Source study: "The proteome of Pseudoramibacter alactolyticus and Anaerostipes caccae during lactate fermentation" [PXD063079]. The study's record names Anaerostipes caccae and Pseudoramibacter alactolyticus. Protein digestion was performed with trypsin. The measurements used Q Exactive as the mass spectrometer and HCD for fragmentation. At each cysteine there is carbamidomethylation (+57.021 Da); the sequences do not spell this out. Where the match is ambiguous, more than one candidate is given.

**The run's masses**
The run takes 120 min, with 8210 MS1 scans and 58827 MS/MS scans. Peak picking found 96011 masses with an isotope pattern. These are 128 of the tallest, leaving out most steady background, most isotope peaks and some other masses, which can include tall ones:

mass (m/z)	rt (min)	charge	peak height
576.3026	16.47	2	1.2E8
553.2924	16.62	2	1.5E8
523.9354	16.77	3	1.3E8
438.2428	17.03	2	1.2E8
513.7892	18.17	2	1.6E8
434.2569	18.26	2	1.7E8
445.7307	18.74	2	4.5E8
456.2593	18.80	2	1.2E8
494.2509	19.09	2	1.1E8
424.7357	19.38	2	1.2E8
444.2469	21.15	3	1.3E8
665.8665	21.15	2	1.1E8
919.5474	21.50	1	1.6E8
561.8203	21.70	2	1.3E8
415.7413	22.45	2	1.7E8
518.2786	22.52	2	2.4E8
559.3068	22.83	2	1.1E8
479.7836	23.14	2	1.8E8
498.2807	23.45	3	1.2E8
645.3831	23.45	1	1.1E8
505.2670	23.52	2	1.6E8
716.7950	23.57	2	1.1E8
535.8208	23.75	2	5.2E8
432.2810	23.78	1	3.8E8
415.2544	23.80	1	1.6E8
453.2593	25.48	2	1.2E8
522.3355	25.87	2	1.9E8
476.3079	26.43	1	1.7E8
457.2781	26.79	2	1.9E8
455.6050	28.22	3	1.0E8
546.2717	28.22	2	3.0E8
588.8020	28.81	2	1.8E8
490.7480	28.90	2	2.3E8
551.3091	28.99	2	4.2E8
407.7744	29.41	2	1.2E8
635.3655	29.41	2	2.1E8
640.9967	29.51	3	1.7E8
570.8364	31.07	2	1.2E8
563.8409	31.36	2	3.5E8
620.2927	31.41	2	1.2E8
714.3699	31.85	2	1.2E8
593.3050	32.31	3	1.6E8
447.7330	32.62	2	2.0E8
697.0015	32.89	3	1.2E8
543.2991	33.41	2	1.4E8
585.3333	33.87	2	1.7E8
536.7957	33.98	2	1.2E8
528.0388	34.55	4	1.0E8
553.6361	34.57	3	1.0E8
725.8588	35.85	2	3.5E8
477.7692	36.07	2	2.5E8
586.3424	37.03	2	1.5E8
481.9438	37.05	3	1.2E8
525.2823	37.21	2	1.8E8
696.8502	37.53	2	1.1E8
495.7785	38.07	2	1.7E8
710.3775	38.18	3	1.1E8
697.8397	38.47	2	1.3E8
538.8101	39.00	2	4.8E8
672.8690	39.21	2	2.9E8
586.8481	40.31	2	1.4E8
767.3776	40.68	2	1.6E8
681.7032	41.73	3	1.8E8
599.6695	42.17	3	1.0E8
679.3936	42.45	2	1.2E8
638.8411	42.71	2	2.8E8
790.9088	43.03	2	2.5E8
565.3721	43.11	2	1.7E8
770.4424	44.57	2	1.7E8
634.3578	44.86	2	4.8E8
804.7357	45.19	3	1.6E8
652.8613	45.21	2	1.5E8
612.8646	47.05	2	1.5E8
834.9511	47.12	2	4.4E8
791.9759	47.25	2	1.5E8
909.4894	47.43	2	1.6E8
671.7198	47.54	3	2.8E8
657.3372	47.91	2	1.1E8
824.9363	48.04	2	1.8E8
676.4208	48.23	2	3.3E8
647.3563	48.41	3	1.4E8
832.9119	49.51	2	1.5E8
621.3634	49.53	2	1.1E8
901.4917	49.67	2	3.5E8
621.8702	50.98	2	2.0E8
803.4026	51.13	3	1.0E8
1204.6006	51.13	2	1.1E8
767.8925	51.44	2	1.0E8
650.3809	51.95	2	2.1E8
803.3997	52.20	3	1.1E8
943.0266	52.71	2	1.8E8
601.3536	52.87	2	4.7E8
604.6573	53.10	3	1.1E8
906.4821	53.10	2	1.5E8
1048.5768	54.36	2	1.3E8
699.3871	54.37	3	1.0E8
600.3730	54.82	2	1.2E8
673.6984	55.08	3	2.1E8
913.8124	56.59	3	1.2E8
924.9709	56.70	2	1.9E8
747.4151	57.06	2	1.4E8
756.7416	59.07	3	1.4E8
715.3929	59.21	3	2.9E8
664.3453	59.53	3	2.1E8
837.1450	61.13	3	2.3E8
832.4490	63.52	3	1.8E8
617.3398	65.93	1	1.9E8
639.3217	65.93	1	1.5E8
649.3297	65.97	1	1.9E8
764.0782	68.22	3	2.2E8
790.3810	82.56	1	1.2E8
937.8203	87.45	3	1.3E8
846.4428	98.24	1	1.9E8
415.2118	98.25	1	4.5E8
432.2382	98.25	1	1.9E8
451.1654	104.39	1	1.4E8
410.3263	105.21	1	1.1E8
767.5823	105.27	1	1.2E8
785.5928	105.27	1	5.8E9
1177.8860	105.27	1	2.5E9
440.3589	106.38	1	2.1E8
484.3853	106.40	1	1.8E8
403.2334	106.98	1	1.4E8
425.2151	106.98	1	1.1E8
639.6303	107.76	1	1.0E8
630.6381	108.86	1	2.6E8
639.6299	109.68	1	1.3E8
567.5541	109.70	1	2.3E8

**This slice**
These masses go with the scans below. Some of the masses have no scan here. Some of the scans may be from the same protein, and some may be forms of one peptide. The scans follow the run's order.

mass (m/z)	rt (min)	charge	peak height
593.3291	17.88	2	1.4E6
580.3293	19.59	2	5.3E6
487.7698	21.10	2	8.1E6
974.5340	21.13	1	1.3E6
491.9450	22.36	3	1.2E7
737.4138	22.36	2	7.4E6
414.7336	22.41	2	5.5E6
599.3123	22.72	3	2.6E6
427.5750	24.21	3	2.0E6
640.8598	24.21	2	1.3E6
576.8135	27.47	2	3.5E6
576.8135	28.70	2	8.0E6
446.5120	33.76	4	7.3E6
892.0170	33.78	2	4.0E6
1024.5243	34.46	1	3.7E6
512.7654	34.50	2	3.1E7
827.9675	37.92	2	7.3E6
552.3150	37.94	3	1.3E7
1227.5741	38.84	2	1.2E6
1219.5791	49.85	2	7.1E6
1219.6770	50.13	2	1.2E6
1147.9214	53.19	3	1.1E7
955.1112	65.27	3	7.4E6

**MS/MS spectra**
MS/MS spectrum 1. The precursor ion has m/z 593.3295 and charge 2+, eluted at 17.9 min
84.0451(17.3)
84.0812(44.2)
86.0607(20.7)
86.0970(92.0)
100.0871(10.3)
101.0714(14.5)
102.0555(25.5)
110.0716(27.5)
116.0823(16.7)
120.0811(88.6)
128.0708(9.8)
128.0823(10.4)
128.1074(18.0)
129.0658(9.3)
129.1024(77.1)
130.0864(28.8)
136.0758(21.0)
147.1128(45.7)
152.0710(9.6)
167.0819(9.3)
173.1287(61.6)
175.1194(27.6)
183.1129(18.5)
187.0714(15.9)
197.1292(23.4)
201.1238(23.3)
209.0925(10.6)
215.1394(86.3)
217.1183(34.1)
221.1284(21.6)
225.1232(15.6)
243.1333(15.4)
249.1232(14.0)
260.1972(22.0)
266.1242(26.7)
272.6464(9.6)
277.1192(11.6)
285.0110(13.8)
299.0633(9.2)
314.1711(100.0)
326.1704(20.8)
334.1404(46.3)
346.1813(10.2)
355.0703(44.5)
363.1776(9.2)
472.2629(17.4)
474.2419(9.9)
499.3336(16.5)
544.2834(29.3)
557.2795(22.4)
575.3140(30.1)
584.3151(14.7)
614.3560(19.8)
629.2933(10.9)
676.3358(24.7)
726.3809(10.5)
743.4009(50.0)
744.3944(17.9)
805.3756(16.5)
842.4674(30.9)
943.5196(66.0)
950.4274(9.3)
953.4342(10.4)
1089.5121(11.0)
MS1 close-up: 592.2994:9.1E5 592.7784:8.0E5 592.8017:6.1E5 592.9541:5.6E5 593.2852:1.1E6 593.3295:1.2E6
Putative peptide: EITVEDRPVK [0.99]
Protein: Trigger factor (tig, B0MBM3, Anaerostipes caccae)
Explained peaks:
- 147.1128: y(1)
- 499.3336: y(4)
- 614.3560: y(5)
- 743.4009: y(6)
- 842.4674: y(7)
- 943.5196: y(8)
- 472.2629: y(8)++
- 243.1333: b(2)
- 129.1024: y(1)-H2O
- 130.0864: y(1)-NH3
- 726.3809: y(6)-NH3
- 225.1232: b(2)-H2O
- 326.1704: b(3)-H2O
- 102.0555: a(1)
- 215.1394: a(2)
- 584.3151: p-H2O++
- 84.0451: Imm-E-H2O
- 84.0812: Imm-K-NH3
- 86.0970: Imm-L/I

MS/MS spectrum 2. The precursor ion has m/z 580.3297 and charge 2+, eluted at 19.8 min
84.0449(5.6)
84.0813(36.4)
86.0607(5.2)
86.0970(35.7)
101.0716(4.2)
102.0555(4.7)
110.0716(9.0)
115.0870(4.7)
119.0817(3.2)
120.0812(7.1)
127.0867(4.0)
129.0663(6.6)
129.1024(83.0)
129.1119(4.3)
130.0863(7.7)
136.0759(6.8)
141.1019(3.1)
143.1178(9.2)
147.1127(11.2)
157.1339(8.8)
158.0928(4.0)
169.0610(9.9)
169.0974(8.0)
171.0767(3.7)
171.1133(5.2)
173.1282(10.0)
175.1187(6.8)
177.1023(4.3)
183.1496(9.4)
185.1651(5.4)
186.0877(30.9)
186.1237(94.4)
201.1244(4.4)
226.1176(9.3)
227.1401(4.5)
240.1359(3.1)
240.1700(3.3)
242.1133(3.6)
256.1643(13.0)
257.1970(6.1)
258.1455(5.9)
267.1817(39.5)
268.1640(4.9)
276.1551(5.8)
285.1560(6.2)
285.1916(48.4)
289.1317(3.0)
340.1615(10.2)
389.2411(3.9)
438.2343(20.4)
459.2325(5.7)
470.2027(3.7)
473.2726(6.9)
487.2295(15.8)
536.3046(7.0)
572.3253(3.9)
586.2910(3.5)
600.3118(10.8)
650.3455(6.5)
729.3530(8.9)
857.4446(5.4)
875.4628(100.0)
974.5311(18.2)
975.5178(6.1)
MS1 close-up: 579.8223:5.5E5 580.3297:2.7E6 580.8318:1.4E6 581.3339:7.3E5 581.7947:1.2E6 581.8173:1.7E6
Putative peptide: GKVPQNFIEK [0.99]
Protein: Trigger factor (tig, B0MBM3, Anaerostipes caccae)
Explained peaks:
- 147.1127: y(1)
- 276.1551: y(2)
- 389.2411: y(3)
- 536.3046: y(4)
- 650.3455: y(5)
- 875.4628: y(7)
- 438.2343: y(7)++
- 974.5311: y(8)
- 186.1237: b(2)
- 285.1916: b(3)
- 129.1024: y(1)-H2O
- 130.0863: y(1)-NH3
- 258.1455: y(2)-H2O
- 857.4446: y(7)-H2O
- 169.0974: b(2)-NH3
- 267.1817: b(3)-H2O
- 268.1640: b(3)-NH3
- 257.1970: a(3)
- 226.1176: PQ internal
- 340.1615: PQN internal
- 487.2295: PQNF internal
- 600.3118: PQNFI internal
- 729.3530: PQNFIE internal
- 84.0449: Imm-E-H2O
- 84.0813: Imm-K-NH3
- 86.0970: Imm-L/I
- 101.0716: Imm-Q
- 102.0555: Imm-E
- 120.0812: Imm-F

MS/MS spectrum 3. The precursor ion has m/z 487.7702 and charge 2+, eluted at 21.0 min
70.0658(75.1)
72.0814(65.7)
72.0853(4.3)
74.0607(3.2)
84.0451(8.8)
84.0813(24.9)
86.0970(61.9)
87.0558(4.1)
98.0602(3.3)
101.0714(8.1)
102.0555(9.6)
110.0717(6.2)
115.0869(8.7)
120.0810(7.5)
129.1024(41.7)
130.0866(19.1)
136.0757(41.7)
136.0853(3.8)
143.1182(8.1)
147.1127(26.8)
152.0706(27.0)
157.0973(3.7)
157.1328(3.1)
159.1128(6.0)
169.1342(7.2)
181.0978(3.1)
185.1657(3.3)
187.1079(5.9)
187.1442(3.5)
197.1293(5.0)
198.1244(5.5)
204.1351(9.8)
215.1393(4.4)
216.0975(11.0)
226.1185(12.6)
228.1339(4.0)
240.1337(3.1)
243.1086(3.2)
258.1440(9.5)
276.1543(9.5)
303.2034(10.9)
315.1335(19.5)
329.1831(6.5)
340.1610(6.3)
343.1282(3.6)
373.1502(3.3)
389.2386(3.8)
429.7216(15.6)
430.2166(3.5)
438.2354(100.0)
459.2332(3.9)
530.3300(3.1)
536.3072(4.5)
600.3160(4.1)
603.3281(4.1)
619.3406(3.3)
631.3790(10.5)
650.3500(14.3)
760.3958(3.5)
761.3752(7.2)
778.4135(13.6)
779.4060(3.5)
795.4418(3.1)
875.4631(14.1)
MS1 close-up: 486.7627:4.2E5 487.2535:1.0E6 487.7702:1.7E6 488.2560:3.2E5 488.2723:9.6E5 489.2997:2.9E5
Compared with scan 2, the neutral mass is about 185.12 Da lighter. Shared peaks include scan 2's y(1), y(2), y(3), y(4), y(5), y(7) and y(7)++.
Putative peptide: VPQNFIEK [0.99]
Protein: Trigger factor (tig, B0MBM3, Anaerostipes caccae)
Explained peaks:
- 147.1127: y(1)
- 276.1543: y(2)
- 389.2386: y(3)
- 536.3072: y(4)
- 650.3500: y(5)
- 778.4135: y(6)
- 875.4631: y(7)
- 438.2354: y(7)++
- 197.1293: b(2)
- 129.1024: y(1)-H2O
- 130.0866: y(1)-NH3
- 258.1440: y(2)-H2O
- 760.3958: y(6)-H2O
- 761.3752: y(6)-NH3
- 429.7216: y(7)-NH3++
- 169.1342: a(2)
- 198.1244: PQ-CO internal
- 226.1185: PQ internal
- 243.1086: QN internal
- 340.1610: PQN internal
- 600.3160: PQNFI internal
- 70.0658: Imm-P
- 72.0814: Imm-V
- 84.0451: Imm-E-H2O
- 84.0813: Imm-K-NH3
- 86.0970: Imm-L/I
- 87.0558: Imm-N
- 101.0714: Imm-Q
- 102.0555: Imm-E
- 120.0810: Imm-F

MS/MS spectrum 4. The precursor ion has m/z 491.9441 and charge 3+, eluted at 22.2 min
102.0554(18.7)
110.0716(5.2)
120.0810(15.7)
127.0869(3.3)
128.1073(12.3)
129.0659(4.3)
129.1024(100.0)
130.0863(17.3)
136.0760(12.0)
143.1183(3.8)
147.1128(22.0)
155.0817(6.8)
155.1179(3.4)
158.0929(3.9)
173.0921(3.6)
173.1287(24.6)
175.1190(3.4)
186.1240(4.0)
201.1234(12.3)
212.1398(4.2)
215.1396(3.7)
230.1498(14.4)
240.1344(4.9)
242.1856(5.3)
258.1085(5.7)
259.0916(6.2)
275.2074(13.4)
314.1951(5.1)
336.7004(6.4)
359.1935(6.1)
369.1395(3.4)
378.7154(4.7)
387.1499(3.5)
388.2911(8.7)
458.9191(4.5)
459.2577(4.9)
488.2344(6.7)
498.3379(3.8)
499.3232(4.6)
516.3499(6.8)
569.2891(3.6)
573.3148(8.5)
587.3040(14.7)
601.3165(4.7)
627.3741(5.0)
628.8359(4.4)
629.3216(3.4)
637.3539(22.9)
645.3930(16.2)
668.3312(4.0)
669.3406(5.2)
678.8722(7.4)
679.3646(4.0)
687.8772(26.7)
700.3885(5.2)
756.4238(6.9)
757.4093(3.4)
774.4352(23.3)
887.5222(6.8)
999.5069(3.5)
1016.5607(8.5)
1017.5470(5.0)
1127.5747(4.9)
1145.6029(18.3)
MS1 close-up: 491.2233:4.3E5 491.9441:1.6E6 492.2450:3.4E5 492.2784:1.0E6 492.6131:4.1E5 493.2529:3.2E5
Putative peptide: VTKEEIEEQLKK [0.99]
Protein: Trigger factor (tig, B0MBM3, Anaerostipes caccae)
Explained peaks:
- 147.1128: y(1)
- 275.2074: y(2)
- 388.2911: y(3)
- 516.3499: y(4)
- 645.3930: y(5)
- 774.4352: y(6)
- 887.5222: y(7)
- 1016.5607: y(8)
- 1145.6029: y(9)
- 637.3539: y(10)++
- 687.8772: y(11)++
- 458.9191: y(11)+++
- 201.1234: b(2)
- 587.3040: b(5)
- 700.3885: b(6)
- 129.1024: y(1)-H2O
- 130.0863: y(1)-NH3
- 498.3379: y(4)-H2O
- 499.3232: y(4)-NH3
- 314.1951: y(5)-H2O++
- 756.4238: y(6)-H2O
- 757.4093: y(6)-NH3
- 378.7154: y(6)-H2O++
- 628.8359: y(10)-NH3++
- 678.8722: y(11)-H2O++
- 679.3646: y(11)-NH3++
- 569.2891: b(5)-H2O
- 173.1287: a(2)
- 212.1398: TK-H2O internal
- 230.1498: TK internal
- 242.1856: LK internal
- 258.1085: EQ internal
- 259.0916: EE internal
- 359.1935: TKE internal
- 369.1395: EEQ-H2O internal
- 387.1499: EEQ internal
- 488.2344: TKEE internal
- 102.0554: Imm-E
- 459.2577: y(11)+++ isotope

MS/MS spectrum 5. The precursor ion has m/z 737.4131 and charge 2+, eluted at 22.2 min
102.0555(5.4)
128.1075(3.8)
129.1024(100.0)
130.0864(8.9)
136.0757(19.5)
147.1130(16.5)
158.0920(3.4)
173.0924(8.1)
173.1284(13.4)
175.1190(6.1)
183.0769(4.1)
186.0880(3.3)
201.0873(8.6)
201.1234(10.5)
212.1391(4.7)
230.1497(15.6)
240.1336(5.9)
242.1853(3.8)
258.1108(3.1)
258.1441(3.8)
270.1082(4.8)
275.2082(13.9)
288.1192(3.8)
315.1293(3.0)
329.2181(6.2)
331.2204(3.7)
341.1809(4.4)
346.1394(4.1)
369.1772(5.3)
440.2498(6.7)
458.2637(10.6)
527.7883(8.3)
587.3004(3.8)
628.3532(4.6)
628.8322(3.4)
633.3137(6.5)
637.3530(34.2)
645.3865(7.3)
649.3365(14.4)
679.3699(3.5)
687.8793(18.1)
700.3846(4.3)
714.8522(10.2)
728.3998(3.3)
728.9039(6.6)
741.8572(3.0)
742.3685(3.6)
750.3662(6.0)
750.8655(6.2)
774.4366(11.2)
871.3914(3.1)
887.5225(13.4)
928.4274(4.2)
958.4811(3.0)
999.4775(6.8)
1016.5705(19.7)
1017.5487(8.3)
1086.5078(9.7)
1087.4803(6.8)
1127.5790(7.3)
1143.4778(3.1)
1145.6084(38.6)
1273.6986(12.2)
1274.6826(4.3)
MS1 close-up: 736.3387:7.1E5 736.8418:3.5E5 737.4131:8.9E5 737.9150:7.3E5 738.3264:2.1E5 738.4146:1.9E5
Same neutral mass as scan 4, at another charge and at about the same time. Recurring here: that scan's y(2), y(5), y(6), y(7), y(8), y(9), y(10)++ and y(11)++.
Putative peptide: VTKEEIEEQLKK [0.99]
Protein: Trigger factor (tig, B0MBM3, Anaerostipes caccae)
Explained peaks:
- 147.1130: y(1)
- 275.2082: y(2)
- 645.3865: y(5)
- 774.4366: y(6)
- 887.5225: y(7)
- 1016.5705: y(8)
- 1145.6084: y(9)
- 1273.6986: y(10)
- 637.3530: y(10)++
- 687.8793: y(11)++
- 201.1234: b(2)
- 329.2181: b(3)
- 458.2637: b(4)
- 587.3004: b(5)
- 700.3846: b(6)
- 958.4811: b(8)
- 129.1024: y(1)-H2O
- 130.0864: y(1)-NH3
- 628.3532: y(10)-H2O++
- 628.8322: y(10)-NH3++
- 679.3699: y(11)-NH3++
- 440.2498: b(4)-H2O
- 173.1284: a(2)
- 728.3998: p-H2O++
- 728.9039: p-NH3++
- 212.1391: TK-H2O internal
- 230.1497: TK internal
- 240.1336: KE-H2O internal
- 242.1853: LK internal
- 258.1108: EQ internal
- 258.1441: KE internal
- 102.0555: Imm-E

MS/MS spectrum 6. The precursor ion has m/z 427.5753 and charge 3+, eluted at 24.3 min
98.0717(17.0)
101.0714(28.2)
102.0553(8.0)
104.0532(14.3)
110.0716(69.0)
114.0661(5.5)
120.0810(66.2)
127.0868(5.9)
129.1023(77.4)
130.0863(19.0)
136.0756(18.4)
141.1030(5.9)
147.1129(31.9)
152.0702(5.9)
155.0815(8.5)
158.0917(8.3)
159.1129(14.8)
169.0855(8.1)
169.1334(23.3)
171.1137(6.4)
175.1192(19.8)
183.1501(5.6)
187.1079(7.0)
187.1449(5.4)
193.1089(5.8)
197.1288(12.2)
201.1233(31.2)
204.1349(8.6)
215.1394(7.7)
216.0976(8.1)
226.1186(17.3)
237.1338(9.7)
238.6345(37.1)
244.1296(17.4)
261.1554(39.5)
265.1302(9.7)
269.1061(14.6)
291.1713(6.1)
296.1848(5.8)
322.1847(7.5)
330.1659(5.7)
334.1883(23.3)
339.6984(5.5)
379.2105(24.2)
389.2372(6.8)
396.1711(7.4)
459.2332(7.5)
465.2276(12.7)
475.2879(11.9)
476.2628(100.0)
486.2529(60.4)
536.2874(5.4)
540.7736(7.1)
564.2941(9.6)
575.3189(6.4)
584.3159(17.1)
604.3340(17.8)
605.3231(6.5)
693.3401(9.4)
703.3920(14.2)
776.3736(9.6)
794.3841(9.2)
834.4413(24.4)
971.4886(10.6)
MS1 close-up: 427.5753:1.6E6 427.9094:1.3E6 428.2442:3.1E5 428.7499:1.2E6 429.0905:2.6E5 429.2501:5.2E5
Putative peptide: KKSQFSVPGFR [0.95]
Protein: Trigger factor (tig, B0MBM3, Anaerostipes caccae)
Explained peaks:
- 175.1192: y(1)
- 322.1847: y(2)
- 379.2105: y(3)
- 476.2628: y(4)
- 238.6345: y(4)++
- 129.1023: b(2)++
- 158.0917: y(1)-NH3
- 459.2332: y(4)-NH3
- 101.0714: Imm-Q
- 120.0810: Imm-F

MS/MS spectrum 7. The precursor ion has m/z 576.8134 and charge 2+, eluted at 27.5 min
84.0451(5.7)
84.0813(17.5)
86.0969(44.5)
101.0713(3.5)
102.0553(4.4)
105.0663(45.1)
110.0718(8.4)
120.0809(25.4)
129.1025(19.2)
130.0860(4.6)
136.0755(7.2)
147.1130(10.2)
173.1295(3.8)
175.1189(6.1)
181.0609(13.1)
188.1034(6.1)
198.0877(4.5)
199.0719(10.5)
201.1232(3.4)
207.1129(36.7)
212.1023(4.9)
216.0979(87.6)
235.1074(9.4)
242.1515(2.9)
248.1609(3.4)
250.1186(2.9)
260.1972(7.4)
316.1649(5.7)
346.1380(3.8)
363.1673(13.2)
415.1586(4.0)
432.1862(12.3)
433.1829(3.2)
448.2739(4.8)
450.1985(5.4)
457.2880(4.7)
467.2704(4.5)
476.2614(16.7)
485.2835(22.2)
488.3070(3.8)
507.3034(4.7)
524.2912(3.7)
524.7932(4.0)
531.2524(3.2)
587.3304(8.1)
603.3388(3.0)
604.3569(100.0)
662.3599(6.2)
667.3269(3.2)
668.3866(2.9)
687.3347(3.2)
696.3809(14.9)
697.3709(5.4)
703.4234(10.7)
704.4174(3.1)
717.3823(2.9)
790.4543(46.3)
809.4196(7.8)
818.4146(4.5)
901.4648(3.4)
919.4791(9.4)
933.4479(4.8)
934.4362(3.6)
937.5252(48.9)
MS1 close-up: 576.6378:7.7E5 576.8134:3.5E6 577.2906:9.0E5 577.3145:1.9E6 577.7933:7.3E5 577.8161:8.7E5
Putative peptide: SQFSVPGFRK [0.99]
Protein: Trigger factor (tig, B0MBM3, Anaerostipes caccae)
Explained peaks:
- 147.1130: y(1)
- 507.3034: y(4)
- 604.3569: y(5)
- 703.4234: y(6)
- 790.4543: y(7)
- 937.5252: y(8)
- 216.0979: b(2)
- 363.1673: b(3)
- 450.1985: b(4)
- 129.1025: y(1)-H2O
- 130.0860: y(1)-NH3
- 587.3304: y(5)-NH3
- 524.2912: y(9)-H2O++
- 198.0877: b(2)-H2O
- 199.0719: b(2)-NH3
- 346.1380: b(3)-NH3
- 432.1862: b(4)-H2O
- 531.2524: b(5)-H2O
- 188.1034: a(2)
- 207.1129: FS-CO internal
- 235.1074: FS internal
- 84.0451: Imm-Q-NH3
- 84.0813: Imm-K-NH3
- 101.0713: Imm-Q
- 120.0809: Imm-F
- 524.7932: y(9)-H2O++ isotope

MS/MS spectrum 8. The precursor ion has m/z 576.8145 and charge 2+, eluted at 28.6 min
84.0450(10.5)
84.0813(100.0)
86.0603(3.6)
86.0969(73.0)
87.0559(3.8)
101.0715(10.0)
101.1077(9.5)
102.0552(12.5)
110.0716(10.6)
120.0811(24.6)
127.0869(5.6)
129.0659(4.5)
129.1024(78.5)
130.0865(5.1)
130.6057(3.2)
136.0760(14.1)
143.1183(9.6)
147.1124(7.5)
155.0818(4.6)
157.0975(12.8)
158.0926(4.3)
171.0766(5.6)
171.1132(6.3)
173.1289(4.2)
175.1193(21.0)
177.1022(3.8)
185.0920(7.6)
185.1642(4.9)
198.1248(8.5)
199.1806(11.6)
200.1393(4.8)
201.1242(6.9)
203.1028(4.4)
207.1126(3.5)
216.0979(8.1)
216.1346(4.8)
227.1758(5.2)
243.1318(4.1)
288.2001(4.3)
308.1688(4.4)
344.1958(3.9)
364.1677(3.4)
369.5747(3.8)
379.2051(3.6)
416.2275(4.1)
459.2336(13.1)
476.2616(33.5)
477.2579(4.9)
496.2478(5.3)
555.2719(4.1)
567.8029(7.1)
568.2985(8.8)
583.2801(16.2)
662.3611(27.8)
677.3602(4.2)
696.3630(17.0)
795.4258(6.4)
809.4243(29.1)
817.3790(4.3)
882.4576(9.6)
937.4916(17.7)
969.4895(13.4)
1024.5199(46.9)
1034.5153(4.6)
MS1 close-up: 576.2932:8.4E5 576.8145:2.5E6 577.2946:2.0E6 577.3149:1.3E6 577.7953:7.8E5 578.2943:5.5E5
Compared with scan 6, this peptide measures about 128.09 Da lighter. The peaks in common include that scan's y(1), y(3) and y(4).
Putative peptide: KSQFSVPGFR [0.99]
Protein: Trigger factor (tig, B0MBM3, Anaerostipes caccae)
Explained peaks:
- 175.1193: y(1)
- 379.2051: y(3)
- 476.2616: y(4)
- 662.3611: y(6)
- 809.4243: y(7)
- 937.4916: y(8)
- 1024.5199: y(9)
- 216.1346: b(2)
- 344.1958: b(3)
- 677.3602: b(6)
- 416.2275: b(8)++
- 158.0926: y(1)-NH3
- 459.2336: y(4)-NH3
- 198.1248: b(2)-H2O
- 101.1077: a(1)
- 567.8029: p-H2O++
- 568.2985: p-NH3++
- 84.0450: Imm-Q-NH3
- 84.0813: Imm-K-NH3
- 101.0715: Imm-Q
- 120.0811: Imm-F

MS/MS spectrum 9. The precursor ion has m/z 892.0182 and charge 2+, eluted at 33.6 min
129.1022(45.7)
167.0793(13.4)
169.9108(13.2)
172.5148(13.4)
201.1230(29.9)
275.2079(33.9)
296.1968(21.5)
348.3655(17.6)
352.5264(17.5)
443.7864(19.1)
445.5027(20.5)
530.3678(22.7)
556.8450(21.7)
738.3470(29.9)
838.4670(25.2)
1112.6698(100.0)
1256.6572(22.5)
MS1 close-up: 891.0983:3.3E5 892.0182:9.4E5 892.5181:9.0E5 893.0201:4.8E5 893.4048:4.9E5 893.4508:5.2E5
Putative peptide: VTIEVEPEKLDAAIKK [0.90]
Protein: Trigger factor (tig, B0MBM3, Anaerostipes caccae)
Explained peaks:
- 275.2079: y(2)
- 530.3678: y(5)
- 443.7864: y(8)++
- 1112.6698: y(10)
- 556.8450: y(10)++
- 201.1230: b(2)
- 129.1022: y(1)-H2O
- 296.1968: b(3)-H2O

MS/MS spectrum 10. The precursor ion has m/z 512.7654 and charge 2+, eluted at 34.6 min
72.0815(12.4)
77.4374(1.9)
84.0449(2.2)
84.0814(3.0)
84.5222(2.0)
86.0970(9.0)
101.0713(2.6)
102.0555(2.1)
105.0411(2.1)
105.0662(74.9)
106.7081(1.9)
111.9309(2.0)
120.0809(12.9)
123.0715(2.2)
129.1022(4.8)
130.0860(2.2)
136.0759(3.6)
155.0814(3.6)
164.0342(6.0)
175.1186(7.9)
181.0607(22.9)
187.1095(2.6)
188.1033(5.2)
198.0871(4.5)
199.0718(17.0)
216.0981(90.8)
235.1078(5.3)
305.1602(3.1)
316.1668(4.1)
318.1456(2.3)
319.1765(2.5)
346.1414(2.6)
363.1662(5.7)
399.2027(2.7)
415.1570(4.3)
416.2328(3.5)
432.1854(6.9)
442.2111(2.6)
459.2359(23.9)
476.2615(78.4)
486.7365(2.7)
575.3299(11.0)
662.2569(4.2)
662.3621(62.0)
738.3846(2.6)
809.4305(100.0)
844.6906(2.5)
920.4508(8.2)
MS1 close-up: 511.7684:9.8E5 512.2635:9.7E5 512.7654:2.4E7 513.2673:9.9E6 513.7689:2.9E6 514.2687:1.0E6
Against scan 7, this peptide measures about 128.10 Da lighter. The peaks in common include scan 7's b(2) and b(3). Moved by the same mass: scan 7's y(5) to 476.2615 (y(4) here), y(6) to 575.3299 (y(5) here), y(7) to 662.3621 (y(6) here), y(8) to 809.4305 (y(7) here).
Putative peptide: SQFSVPGFR [0.99]
Protein: Trigger factor (tig, B0MBM3, Anaerostipes caccae)
Explained peaks:
- 175.1186: y(1)
- 476.2615: y(4)
- 575.3299: y(5)
- 662.3621: y(6)
- 809.4305: y(7)
- 216.0981: b(2)
- 363.1662: b(3)
- 305.1602: y(2)-NH3
- 459.2359: y(4)-NH3
- 198.0871: b(2)-H2O
- 199.0718: b(2)-NH3
- 346.1414: b(3)-NH3
- 432.1854: b(4)-H2O
- 188.1033: a(2)
- 155.0814: PG internal
- 187.1095: SV internal
- 235.1078: FS internal
- 72.0815: Imm-V
- 84.0449: Imm-Q-NH3
- 101.0713: Imm-Q
- 120.0809: Imm-F

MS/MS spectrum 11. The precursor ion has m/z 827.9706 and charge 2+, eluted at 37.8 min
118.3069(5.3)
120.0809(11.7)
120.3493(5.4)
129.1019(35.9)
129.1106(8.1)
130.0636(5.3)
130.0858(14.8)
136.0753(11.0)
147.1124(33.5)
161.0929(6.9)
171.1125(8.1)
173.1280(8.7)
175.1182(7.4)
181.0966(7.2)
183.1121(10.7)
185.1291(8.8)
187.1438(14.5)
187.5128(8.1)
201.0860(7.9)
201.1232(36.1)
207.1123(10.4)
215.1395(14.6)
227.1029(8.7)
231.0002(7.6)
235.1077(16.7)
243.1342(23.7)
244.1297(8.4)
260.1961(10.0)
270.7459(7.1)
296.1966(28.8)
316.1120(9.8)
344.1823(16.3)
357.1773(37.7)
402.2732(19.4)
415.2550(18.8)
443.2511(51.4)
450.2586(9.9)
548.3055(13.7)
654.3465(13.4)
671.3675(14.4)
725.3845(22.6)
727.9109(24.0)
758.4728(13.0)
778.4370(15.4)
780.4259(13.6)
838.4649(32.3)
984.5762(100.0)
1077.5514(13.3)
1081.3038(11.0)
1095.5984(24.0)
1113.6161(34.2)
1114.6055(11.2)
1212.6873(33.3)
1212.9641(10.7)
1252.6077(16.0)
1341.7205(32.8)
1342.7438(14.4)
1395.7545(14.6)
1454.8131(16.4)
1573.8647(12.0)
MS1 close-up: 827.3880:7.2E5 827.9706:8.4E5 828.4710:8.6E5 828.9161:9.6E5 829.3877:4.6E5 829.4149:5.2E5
Compared with scan 9, this peptide measures about 128.10 Da lighter. Shared peaks include scan 9's b(2). Moved by the same mass: that scan's y(2) to 147.1124 (y(1) here), y(5) to 402.2732 (y(4) here), y(10) to 984.5762 (y(9) here).
Putative peptide: VTIEVEPEKLDAAIK [0.99]
Protein: Trigger factor (tig, B0MBM3, Anaerostipes caccae)
Explained peaks:
- 147.1124: y(1)
- 260.1961: y(2)
- 402.2732: y(4)
- 758.4728: y(7)
- 984.5762: y(9)
- 1113.6161: y(10)
- 1212.6873: y(11)
- 1341.7205: y(12)
- 1454.8131: y(13)
- 727.9109: y(13)++
- 778.4370: y(14)++
- 201.1232: b(2)
- 443.2511: b(4)
- 671.3675: b(6)
- 1395.7545: b(13)
- 129.1019: y(1)-H2O
- 130.0858: y(1)-NH3
- 1095.5984: y(10)-H2O
- 548.3055: y(10)-H2O++
- 183.1121: b(2)-H2O
- 296.1966: b(3)-H2O
- 654.3465: b(12)-NH3++
- 173.1280: a(2)
- 415.2550: a(4)
- 185.1291: AI internal
- 187.1438: TI-CO internal
- 215.1395: TI internal
- 227.1029: EP internal
- 243.1342: IE internal
- 344.1823: TIE internal

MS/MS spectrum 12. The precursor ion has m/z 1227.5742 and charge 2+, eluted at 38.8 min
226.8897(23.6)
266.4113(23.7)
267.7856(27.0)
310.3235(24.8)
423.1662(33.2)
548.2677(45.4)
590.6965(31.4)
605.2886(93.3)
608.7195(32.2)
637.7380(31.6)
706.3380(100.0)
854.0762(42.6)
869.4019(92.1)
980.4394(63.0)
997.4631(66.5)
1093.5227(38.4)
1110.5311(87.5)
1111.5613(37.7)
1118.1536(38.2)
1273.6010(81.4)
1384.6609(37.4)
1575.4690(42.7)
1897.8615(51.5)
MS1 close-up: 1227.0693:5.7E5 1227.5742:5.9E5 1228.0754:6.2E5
Putative peptide: LSYQGLNM[+15.9949]EQYLQYTGSDAQK isolated at M+1 [0.90]
Protein: Trigger factor (tig, B0MBM3, Anaerostipes caccae)
Explained peaks:
- 548.2677: y(5)
- 605.2886: y(6)
- 706.3380: y(7)
- 869.4019: y(8)
- 997.4631: y(9)
- 1110.5311: y(10)
- 1273.6010: y(11)
- 980.4394: y(9)-NH3
- 1093.5227: y(10)-NH3

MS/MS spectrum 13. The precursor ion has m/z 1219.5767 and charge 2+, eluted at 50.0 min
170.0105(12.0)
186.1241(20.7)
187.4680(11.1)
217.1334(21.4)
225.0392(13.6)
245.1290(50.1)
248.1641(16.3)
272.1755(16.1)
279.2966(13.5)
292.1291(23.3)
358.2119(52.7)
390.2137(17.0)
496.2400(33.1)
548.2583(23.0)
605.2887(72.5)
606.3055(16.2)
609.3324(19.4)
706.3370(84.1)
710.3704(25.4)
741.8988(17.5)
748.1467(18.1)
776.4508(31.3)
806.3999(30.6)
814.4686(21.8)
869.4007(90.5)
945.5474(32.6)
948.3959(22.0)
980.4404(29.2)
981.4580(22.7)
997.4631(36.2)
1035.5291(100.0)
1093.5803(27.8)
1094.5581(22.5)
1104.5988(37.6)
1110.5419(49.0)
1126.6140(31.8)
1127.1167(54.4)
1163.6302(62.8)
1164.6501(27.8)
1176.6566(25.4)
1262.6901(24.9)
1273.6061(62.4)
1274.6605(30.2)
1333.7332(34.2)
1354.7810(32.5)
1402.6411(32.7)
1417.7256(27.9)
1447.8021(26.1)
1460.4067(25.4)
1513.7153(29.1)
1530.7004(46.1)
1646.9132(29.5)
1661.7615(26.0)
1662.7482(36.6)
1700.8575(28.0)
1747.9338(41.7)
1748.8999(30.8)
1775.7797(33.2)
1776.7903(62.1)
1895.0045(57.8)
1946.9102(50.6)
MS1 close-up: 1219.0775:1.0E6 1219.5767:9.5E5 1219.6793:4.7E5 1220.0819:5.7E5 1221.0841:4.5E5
Putative peptide: LSYQGLNMEQYLQYTGSDAQK isolated at M+1 [0.90]
Protein: Trigger factor (tig, B0MBM3, Anaerostipes caccae)
Explained peaks:
- 548.2583: y(5)
- 605.2887: y(6)
- 706.3370: y(7)
- 869.4007: y(8)
- 997.4631: y(9)
- 1110.5419: y(10)
- 1273.6061: y(11)
- 1530.7004: y(13)
- 1661.7615: y(14)
- 1775.7797: y(15)
- 980.4404: y(9)-NH3
- 1776.7903: y(15) isotope

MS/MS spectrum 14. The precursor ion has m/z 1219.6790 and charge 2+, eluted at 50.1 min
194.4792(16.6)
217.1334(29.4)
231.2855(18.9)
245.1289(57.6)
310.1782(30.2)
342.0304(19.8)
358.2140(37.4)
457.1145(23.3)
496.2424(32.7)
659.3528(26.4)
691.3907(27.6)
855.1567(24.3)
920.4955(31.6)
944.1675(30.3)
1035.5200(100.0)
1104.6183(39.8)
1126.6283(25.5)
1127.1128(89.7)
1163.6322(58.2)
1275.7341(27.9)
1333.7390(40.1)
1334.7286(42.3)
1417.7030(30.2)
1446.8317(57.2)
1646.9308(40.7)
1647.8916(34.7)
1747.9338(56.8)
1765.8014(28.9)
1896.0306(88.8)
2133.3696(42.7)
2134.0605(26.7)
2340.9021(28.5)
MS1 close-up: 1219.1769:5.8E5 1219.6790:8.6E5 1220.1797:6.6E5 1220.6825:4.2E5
Putative peptide: GKPFIFTAEIAVKPEVTLGEYK isolated at M+1 [0.90]
Protein: Trigger factor (tig, B0MBM3, Anaerostipes caccae)
Explained peaks:
- 310.1782: y(2)
- 496.2424: y(4)
- 1035.5200: y(9)
- 1163.6322: y(10)
- 1333.7390: y(12)
- 1446.8317: y(13)
- 1646.9308: y(15)
- 1747.9338: y(16)
- 1126.6283: y(20)++
- 1104.6183: b(10)
- 920.4955: y(8)-H2O
- 358.2140: PFI internal

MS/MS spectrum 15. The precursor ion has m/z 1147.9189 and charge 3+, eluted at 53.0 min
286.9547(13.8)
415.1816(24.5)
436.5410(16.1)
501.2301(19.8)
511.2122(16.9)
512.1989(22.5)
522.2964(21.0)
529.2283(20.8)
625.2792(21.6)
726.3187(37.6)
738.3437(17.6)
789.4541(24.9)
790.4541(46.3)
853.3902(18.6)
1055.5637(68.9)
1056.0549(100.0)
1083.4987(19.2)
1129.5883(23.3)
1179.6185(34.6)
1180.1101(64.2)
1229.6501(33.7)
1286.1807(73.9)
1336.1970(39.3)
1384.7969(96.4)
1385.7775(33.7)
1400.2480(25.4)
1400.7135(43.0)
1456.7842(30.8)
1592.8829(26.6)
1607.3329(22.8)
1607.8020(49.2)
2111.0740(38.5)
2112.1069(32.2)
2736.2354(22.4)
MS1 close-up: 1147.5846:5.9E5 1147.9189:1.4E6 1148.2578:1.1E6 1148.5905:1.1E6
Putative peptide: NIGDEIEVNVTFPEQ[+0.9840]YHAPELAGKPAVFEVK [0.80]
Protein: Trigger factor (tig, B0MBM3, Anaerostipes caccae), if the peptide is right
Explained peaks:
- 522.2964: y(4)
- 789.4541: y(7)
- 1384.7969: y(13)
- 1592.8829: y(15)
- 2111.0740: y(19)
- 1056.0549: y(19)++
- 1129.5883: y(20)++
- 1180.1101: y(21)++
- 1229.6501: y(22)++
- 1336.1970: y(24)++
- 1400.7135: y(25)++
- 1607.8020: y(29)++
- 529.2283: b(5)
- 511.2122: b(5)-H2O
- 512.1989: b(5)-NH3
- 625.2792: b(6)-NH3
- 853.3902: b(8)-NH3
- 501.2301: a(5)
- 415.1816: IGDE internal

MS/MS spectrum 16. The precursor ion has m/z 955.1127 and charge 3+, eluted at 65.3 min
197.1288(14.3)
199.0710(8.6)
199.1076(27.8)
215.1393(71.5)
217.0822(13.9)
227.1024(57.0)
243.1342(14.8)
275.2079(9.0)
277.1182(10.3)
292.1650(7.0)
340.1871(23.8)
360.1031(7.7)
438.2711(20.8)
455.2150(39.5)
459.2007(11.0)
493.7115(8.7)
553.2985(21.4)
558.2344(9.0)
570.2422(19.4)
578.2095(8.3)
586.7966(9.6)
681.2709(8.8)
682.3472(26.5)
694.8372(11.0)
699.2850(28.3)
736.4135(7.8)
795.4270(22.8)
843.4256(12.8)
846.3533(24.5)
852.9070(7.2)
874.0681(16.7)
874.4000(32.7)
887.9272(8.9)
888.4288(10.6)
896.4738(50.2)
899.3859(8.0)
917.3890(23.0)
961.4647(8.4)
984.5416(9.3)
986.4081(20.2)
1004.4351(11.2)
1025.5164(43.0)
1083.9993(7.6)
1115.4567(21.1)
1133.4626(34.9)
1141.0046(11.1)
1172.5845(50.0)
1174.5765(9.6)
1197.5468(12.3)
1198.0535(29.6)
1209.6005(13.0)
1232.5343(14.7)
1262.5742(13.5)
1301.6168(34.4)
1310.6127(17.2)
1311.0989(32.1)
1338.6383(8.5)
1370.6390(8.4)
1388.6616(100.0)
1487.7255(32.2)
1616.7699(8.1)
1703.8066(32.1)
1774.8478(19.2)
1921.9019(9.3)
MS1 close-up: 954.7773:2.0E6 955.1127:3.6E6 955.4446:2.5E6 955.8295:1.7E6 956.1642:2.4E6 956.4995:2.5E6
Putative peptide: ELPELDDEFASEVSEFETLEDYKK isolated at M+1 [0.99]
Protein: Trigger factor (tig, B0MBM3, Anaerostipes caccae)
Explained peaks:
- 275.2079: y(2)
- 438.2711: y(3)
- 553.2985: y(4)
- 682.3472: y(5)
- 795.4270: y(6)
- 896.4738: y(7)
- 1025.5164: y(8)
- 1172.5845: y(9)
- 586.7966: y(9)++
- 1301.6168: y(10)
- 1388.6616: y(11)
- 694.8372: y(11)++
- 1487.7255: y(12)
- 1616.7699: y(13)
- 1703.8066: y(14)
- 1774.8478: y(15)
- 887.9272: y(15)++
- 1921.9019: y(16)
- 961.4647: y(16)++
- 1141.0046: y(19)++
- 1197.5468: y(20)++
- 874.0681: y(22)+++
- 243.1342: b(2)
- 340.1871: b(3)
- 1370.6390: y(11)-H2O
- 215.1393: a(2)
- 199.0710: SE-H2O internal
- 199.1076: PE-CO internal
- 217.0822: SE internal
- 227.1024: PE internal
- 277.1182: EF internal
- 292.1650: YK internal
- 360.1031: DDE internal
- 455.2150: PELD internal
- 570.2422: PELDD internal
- 699.2850: PELDDE internal
- 874.4000: y(22)+++ isotope
- 888.4288: y(15)++ isotope
- 1198.0535: y(20)++ isotope

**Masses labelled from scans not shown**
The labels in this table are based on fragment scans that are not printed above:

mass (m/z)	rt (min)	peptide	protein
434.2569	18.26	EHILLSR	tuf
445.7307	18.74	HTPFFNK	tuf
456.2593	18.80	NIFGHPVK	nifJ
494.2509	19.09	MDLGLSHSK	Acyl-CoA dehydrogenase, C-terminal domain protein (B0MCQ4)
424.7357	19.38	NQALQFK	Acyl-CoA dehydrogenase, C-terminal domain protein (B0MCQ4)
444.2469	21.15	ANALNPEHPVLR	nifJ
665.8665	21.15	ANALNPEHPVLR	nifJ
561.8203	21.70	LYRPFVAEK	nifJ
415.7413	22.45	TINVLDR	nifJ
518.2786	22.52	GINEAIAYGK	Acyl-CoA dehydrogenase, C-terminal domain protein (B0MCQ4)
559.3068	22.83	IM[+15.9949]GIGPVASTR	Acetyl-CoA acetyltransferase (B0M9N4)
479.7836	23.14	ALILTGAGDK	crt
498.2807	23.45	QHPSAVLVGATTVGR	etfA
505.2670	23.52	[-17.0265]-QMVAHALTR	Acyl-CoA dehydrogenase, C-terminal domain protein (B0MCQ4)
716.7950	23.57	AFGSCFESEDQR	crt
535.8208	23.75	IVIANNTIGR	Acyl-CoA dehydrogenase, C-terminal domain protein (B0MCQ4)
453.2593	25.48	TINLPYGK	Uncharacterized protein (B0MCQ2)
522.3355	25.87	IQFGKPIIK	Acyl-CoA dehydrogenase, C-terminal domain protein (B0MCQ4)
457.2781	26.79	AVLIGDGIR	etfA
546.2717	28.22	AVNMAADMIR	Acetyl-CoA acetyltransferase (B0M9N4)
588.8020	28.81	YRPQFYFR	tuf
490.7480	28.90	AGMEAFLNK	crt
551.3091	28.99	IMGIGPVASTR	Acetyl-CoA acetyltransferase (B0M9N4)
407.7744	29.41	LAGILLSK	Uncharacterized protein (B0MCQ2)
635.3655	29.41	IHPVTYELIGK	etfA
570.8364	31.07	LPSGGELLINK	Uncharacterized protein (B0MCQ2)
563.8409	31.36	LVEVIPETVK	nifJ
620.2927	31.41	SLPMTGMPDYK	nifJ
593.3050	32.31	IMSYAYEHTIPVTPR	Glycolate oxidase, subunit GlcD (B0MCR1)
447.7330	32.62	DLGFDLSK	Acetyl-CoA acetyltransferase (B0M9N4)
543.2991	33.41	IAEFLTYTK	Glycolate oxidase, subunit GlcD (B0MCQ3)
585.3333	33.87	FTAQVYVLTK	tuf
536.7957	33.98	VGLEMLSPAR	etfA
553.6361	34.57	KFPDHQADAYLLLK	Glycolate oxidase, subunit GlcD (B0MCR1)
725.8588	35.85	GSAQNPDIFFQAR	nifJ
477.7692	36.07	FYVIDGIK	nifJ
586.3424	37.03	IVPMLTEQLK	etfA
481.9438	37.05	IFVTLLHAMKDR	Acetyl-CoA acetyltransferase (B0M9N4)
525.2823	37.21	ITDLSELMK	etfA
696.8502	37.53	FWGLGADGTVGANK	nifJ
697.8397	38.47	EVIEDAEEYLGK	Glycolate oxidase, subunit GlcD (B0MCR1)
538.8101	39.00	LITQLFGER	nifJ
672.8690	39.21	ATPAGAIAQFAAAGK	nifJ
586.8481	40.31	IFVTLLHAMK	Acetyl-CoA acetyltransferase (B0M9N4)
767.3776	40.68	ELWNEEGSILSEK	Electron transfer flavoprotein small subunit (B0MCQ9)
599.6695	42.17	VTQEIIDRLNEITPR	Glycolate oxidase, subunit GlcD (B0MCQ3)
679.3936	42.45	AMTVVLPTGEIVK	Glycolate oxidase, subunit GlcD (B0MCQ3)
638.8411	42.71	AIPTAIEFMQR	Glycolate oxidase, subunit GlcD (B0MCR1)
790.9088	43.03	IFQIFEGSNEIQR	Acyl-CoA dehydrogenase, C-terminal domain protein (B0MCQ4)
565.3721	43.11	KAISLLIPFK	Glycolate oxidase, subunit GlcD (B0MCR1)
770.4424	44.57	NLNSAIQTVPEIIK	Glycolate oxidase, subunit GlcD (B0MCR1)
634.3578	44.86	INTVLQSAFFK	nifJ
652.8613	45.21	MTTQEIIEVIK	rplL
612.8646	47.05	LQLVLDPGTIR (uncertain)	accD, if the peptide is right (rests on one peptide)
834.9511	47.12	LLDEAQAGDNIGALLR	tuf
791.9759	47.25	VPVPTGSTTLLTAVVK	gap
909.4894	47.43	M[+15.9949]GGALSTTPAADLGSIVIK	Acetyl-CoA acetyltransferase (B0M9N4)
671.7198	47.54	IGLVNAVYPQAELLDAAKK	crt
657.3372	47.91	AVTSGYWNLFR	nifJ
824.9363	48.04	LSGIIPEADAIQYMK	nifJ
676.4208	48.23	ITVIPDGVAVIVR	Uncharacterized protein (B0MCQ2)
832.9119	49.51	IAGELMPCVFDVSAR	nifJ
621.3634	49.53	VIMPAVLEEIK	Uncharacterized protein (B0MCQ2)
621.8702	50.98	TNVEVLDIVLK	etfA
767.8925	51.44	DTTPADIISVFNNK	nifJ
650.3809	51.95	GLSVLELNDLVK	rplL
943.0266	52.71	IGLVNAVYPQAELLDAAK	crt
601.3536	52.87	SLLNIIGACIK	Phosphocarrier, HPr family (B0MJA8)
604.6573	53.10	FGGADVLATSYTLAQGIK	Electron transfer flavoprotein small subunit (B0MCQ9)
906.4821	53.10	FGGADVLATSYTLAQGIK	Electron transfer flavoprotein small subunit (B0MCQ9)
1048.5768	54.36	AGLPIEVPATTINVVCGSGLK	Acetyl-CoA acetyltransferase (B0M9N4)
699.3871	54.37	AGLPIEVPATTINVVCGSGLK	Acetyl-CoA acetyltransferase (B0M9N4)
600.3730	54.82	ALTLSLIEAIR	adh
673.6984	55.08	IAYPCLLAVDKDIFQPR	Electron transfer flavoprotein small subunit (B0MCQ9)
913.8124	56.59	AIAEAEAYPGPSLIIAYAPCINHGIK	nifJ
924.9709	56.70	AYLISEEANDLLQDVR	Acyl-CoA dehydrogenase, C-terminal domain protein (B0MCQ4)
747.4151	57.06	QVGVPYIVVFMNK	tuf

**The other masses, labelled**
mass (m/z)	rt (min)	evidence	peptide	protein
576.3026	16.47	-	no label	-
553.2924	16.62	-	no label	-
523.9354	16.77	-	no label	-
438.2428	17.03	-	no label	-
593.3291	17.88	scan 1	EITVEDRPVK	tig
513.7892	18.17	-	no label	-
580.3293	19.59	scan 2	GKVPQNFIEK	tig
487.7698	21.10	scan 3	VPQNFIEK	tig
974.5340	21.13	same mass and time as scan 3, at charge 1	VPQNFIEK	tig
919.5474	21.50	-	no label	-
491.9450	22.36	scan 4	VTKEEIEEQLKK	tig
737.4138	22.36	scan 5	VTKEEIEEQLKK	tig
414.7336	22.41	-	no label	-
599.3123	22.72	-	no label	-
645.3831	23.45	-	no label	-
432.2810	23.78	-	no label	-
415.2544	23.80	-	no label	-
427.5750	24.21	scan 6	KKSQFSVPGFR	tig
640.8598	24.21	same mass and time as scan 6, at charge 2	KKSQFSVPGFR	tig
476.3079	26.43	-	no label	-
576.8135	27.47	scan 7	SQFSVPGFRK	tig
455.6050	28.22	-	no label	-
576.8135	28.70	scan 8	KSQFSVPGFR	tig
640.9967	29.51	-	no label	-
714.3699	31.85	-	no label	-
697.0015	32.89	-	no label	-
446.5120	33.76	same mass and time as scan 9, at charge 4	VTIEVEPEKLDAAIKK	tig
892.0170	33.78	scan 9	VTIEVEPEKLDAAIKK	tig
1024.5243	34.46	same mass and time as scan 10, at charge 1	SQFSVPGFR	tig
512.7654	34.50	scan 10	SQFSVPGFR	tig
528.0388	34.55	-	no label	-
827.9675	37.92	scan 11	VTIEVEPEKLDAAIK	tig
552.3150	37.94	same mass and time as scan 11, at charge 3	VTIEVEPEKLDAAIK	tig
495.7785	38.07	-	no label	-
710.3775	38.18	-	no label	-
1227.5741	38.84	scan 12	LSYQGLNM[+15.9949]EQYLQYTGSDAQK isolated at M+1	tig
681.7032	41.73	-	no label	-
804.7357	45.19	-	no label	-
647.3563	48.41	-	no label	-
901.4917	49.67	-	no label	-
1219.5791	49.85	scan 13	LSYQGLNMEQYLQYTGSDAQK isolated at M+1	tig
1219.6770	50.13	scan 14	GKPFIFTAEIAVKPEVTLGEYK isolated at M+1	tig
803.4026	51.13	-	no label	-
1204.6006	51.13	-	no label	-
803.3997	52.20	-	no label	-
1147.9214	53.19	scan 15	NIGDEIEVNVTFPEQ[+0.9840]YHAPELAGKPAVFEVK (uncertain)	tig, if the peptide is right
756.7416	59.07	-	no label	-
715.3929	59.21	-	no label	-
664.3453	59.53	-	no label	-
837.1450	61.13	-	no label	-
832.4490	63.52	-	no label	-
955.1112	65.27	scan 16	ELPELDDEFASEVSEFETLEDYKK isolated at M+1	tig
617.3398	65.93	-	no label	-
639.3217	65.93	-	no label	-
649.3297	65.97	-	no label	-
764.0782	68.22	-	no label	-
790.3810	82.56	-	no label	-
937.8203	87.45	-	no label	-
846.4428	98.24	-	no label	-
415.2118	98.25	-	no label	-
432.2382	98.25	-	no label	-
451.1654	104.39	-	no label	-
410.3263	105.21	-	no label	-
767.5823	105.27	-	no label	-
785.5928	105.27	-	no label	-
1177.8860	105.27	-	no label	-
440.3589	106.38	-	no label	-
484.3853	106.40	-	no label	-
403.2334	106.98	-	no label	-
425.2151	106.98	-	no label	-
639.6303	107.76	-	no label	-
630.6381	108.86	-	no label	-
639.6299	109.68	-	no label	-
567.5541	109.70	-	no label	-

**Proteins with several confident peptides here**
- Scans 1, 2, 3, 4, 5, 6, 7, 8, 9, 10, 11, 12, 13, 14 and 16: 13 peptides of Trigger factor (tig, B0MBM3, Anaerostipes caccae). These scans cover residues 15-30, 35-56, 101-122, 133-144, 152-161, 246-269 and 323-343 of its 428 residues. Scan 15 may belong here too.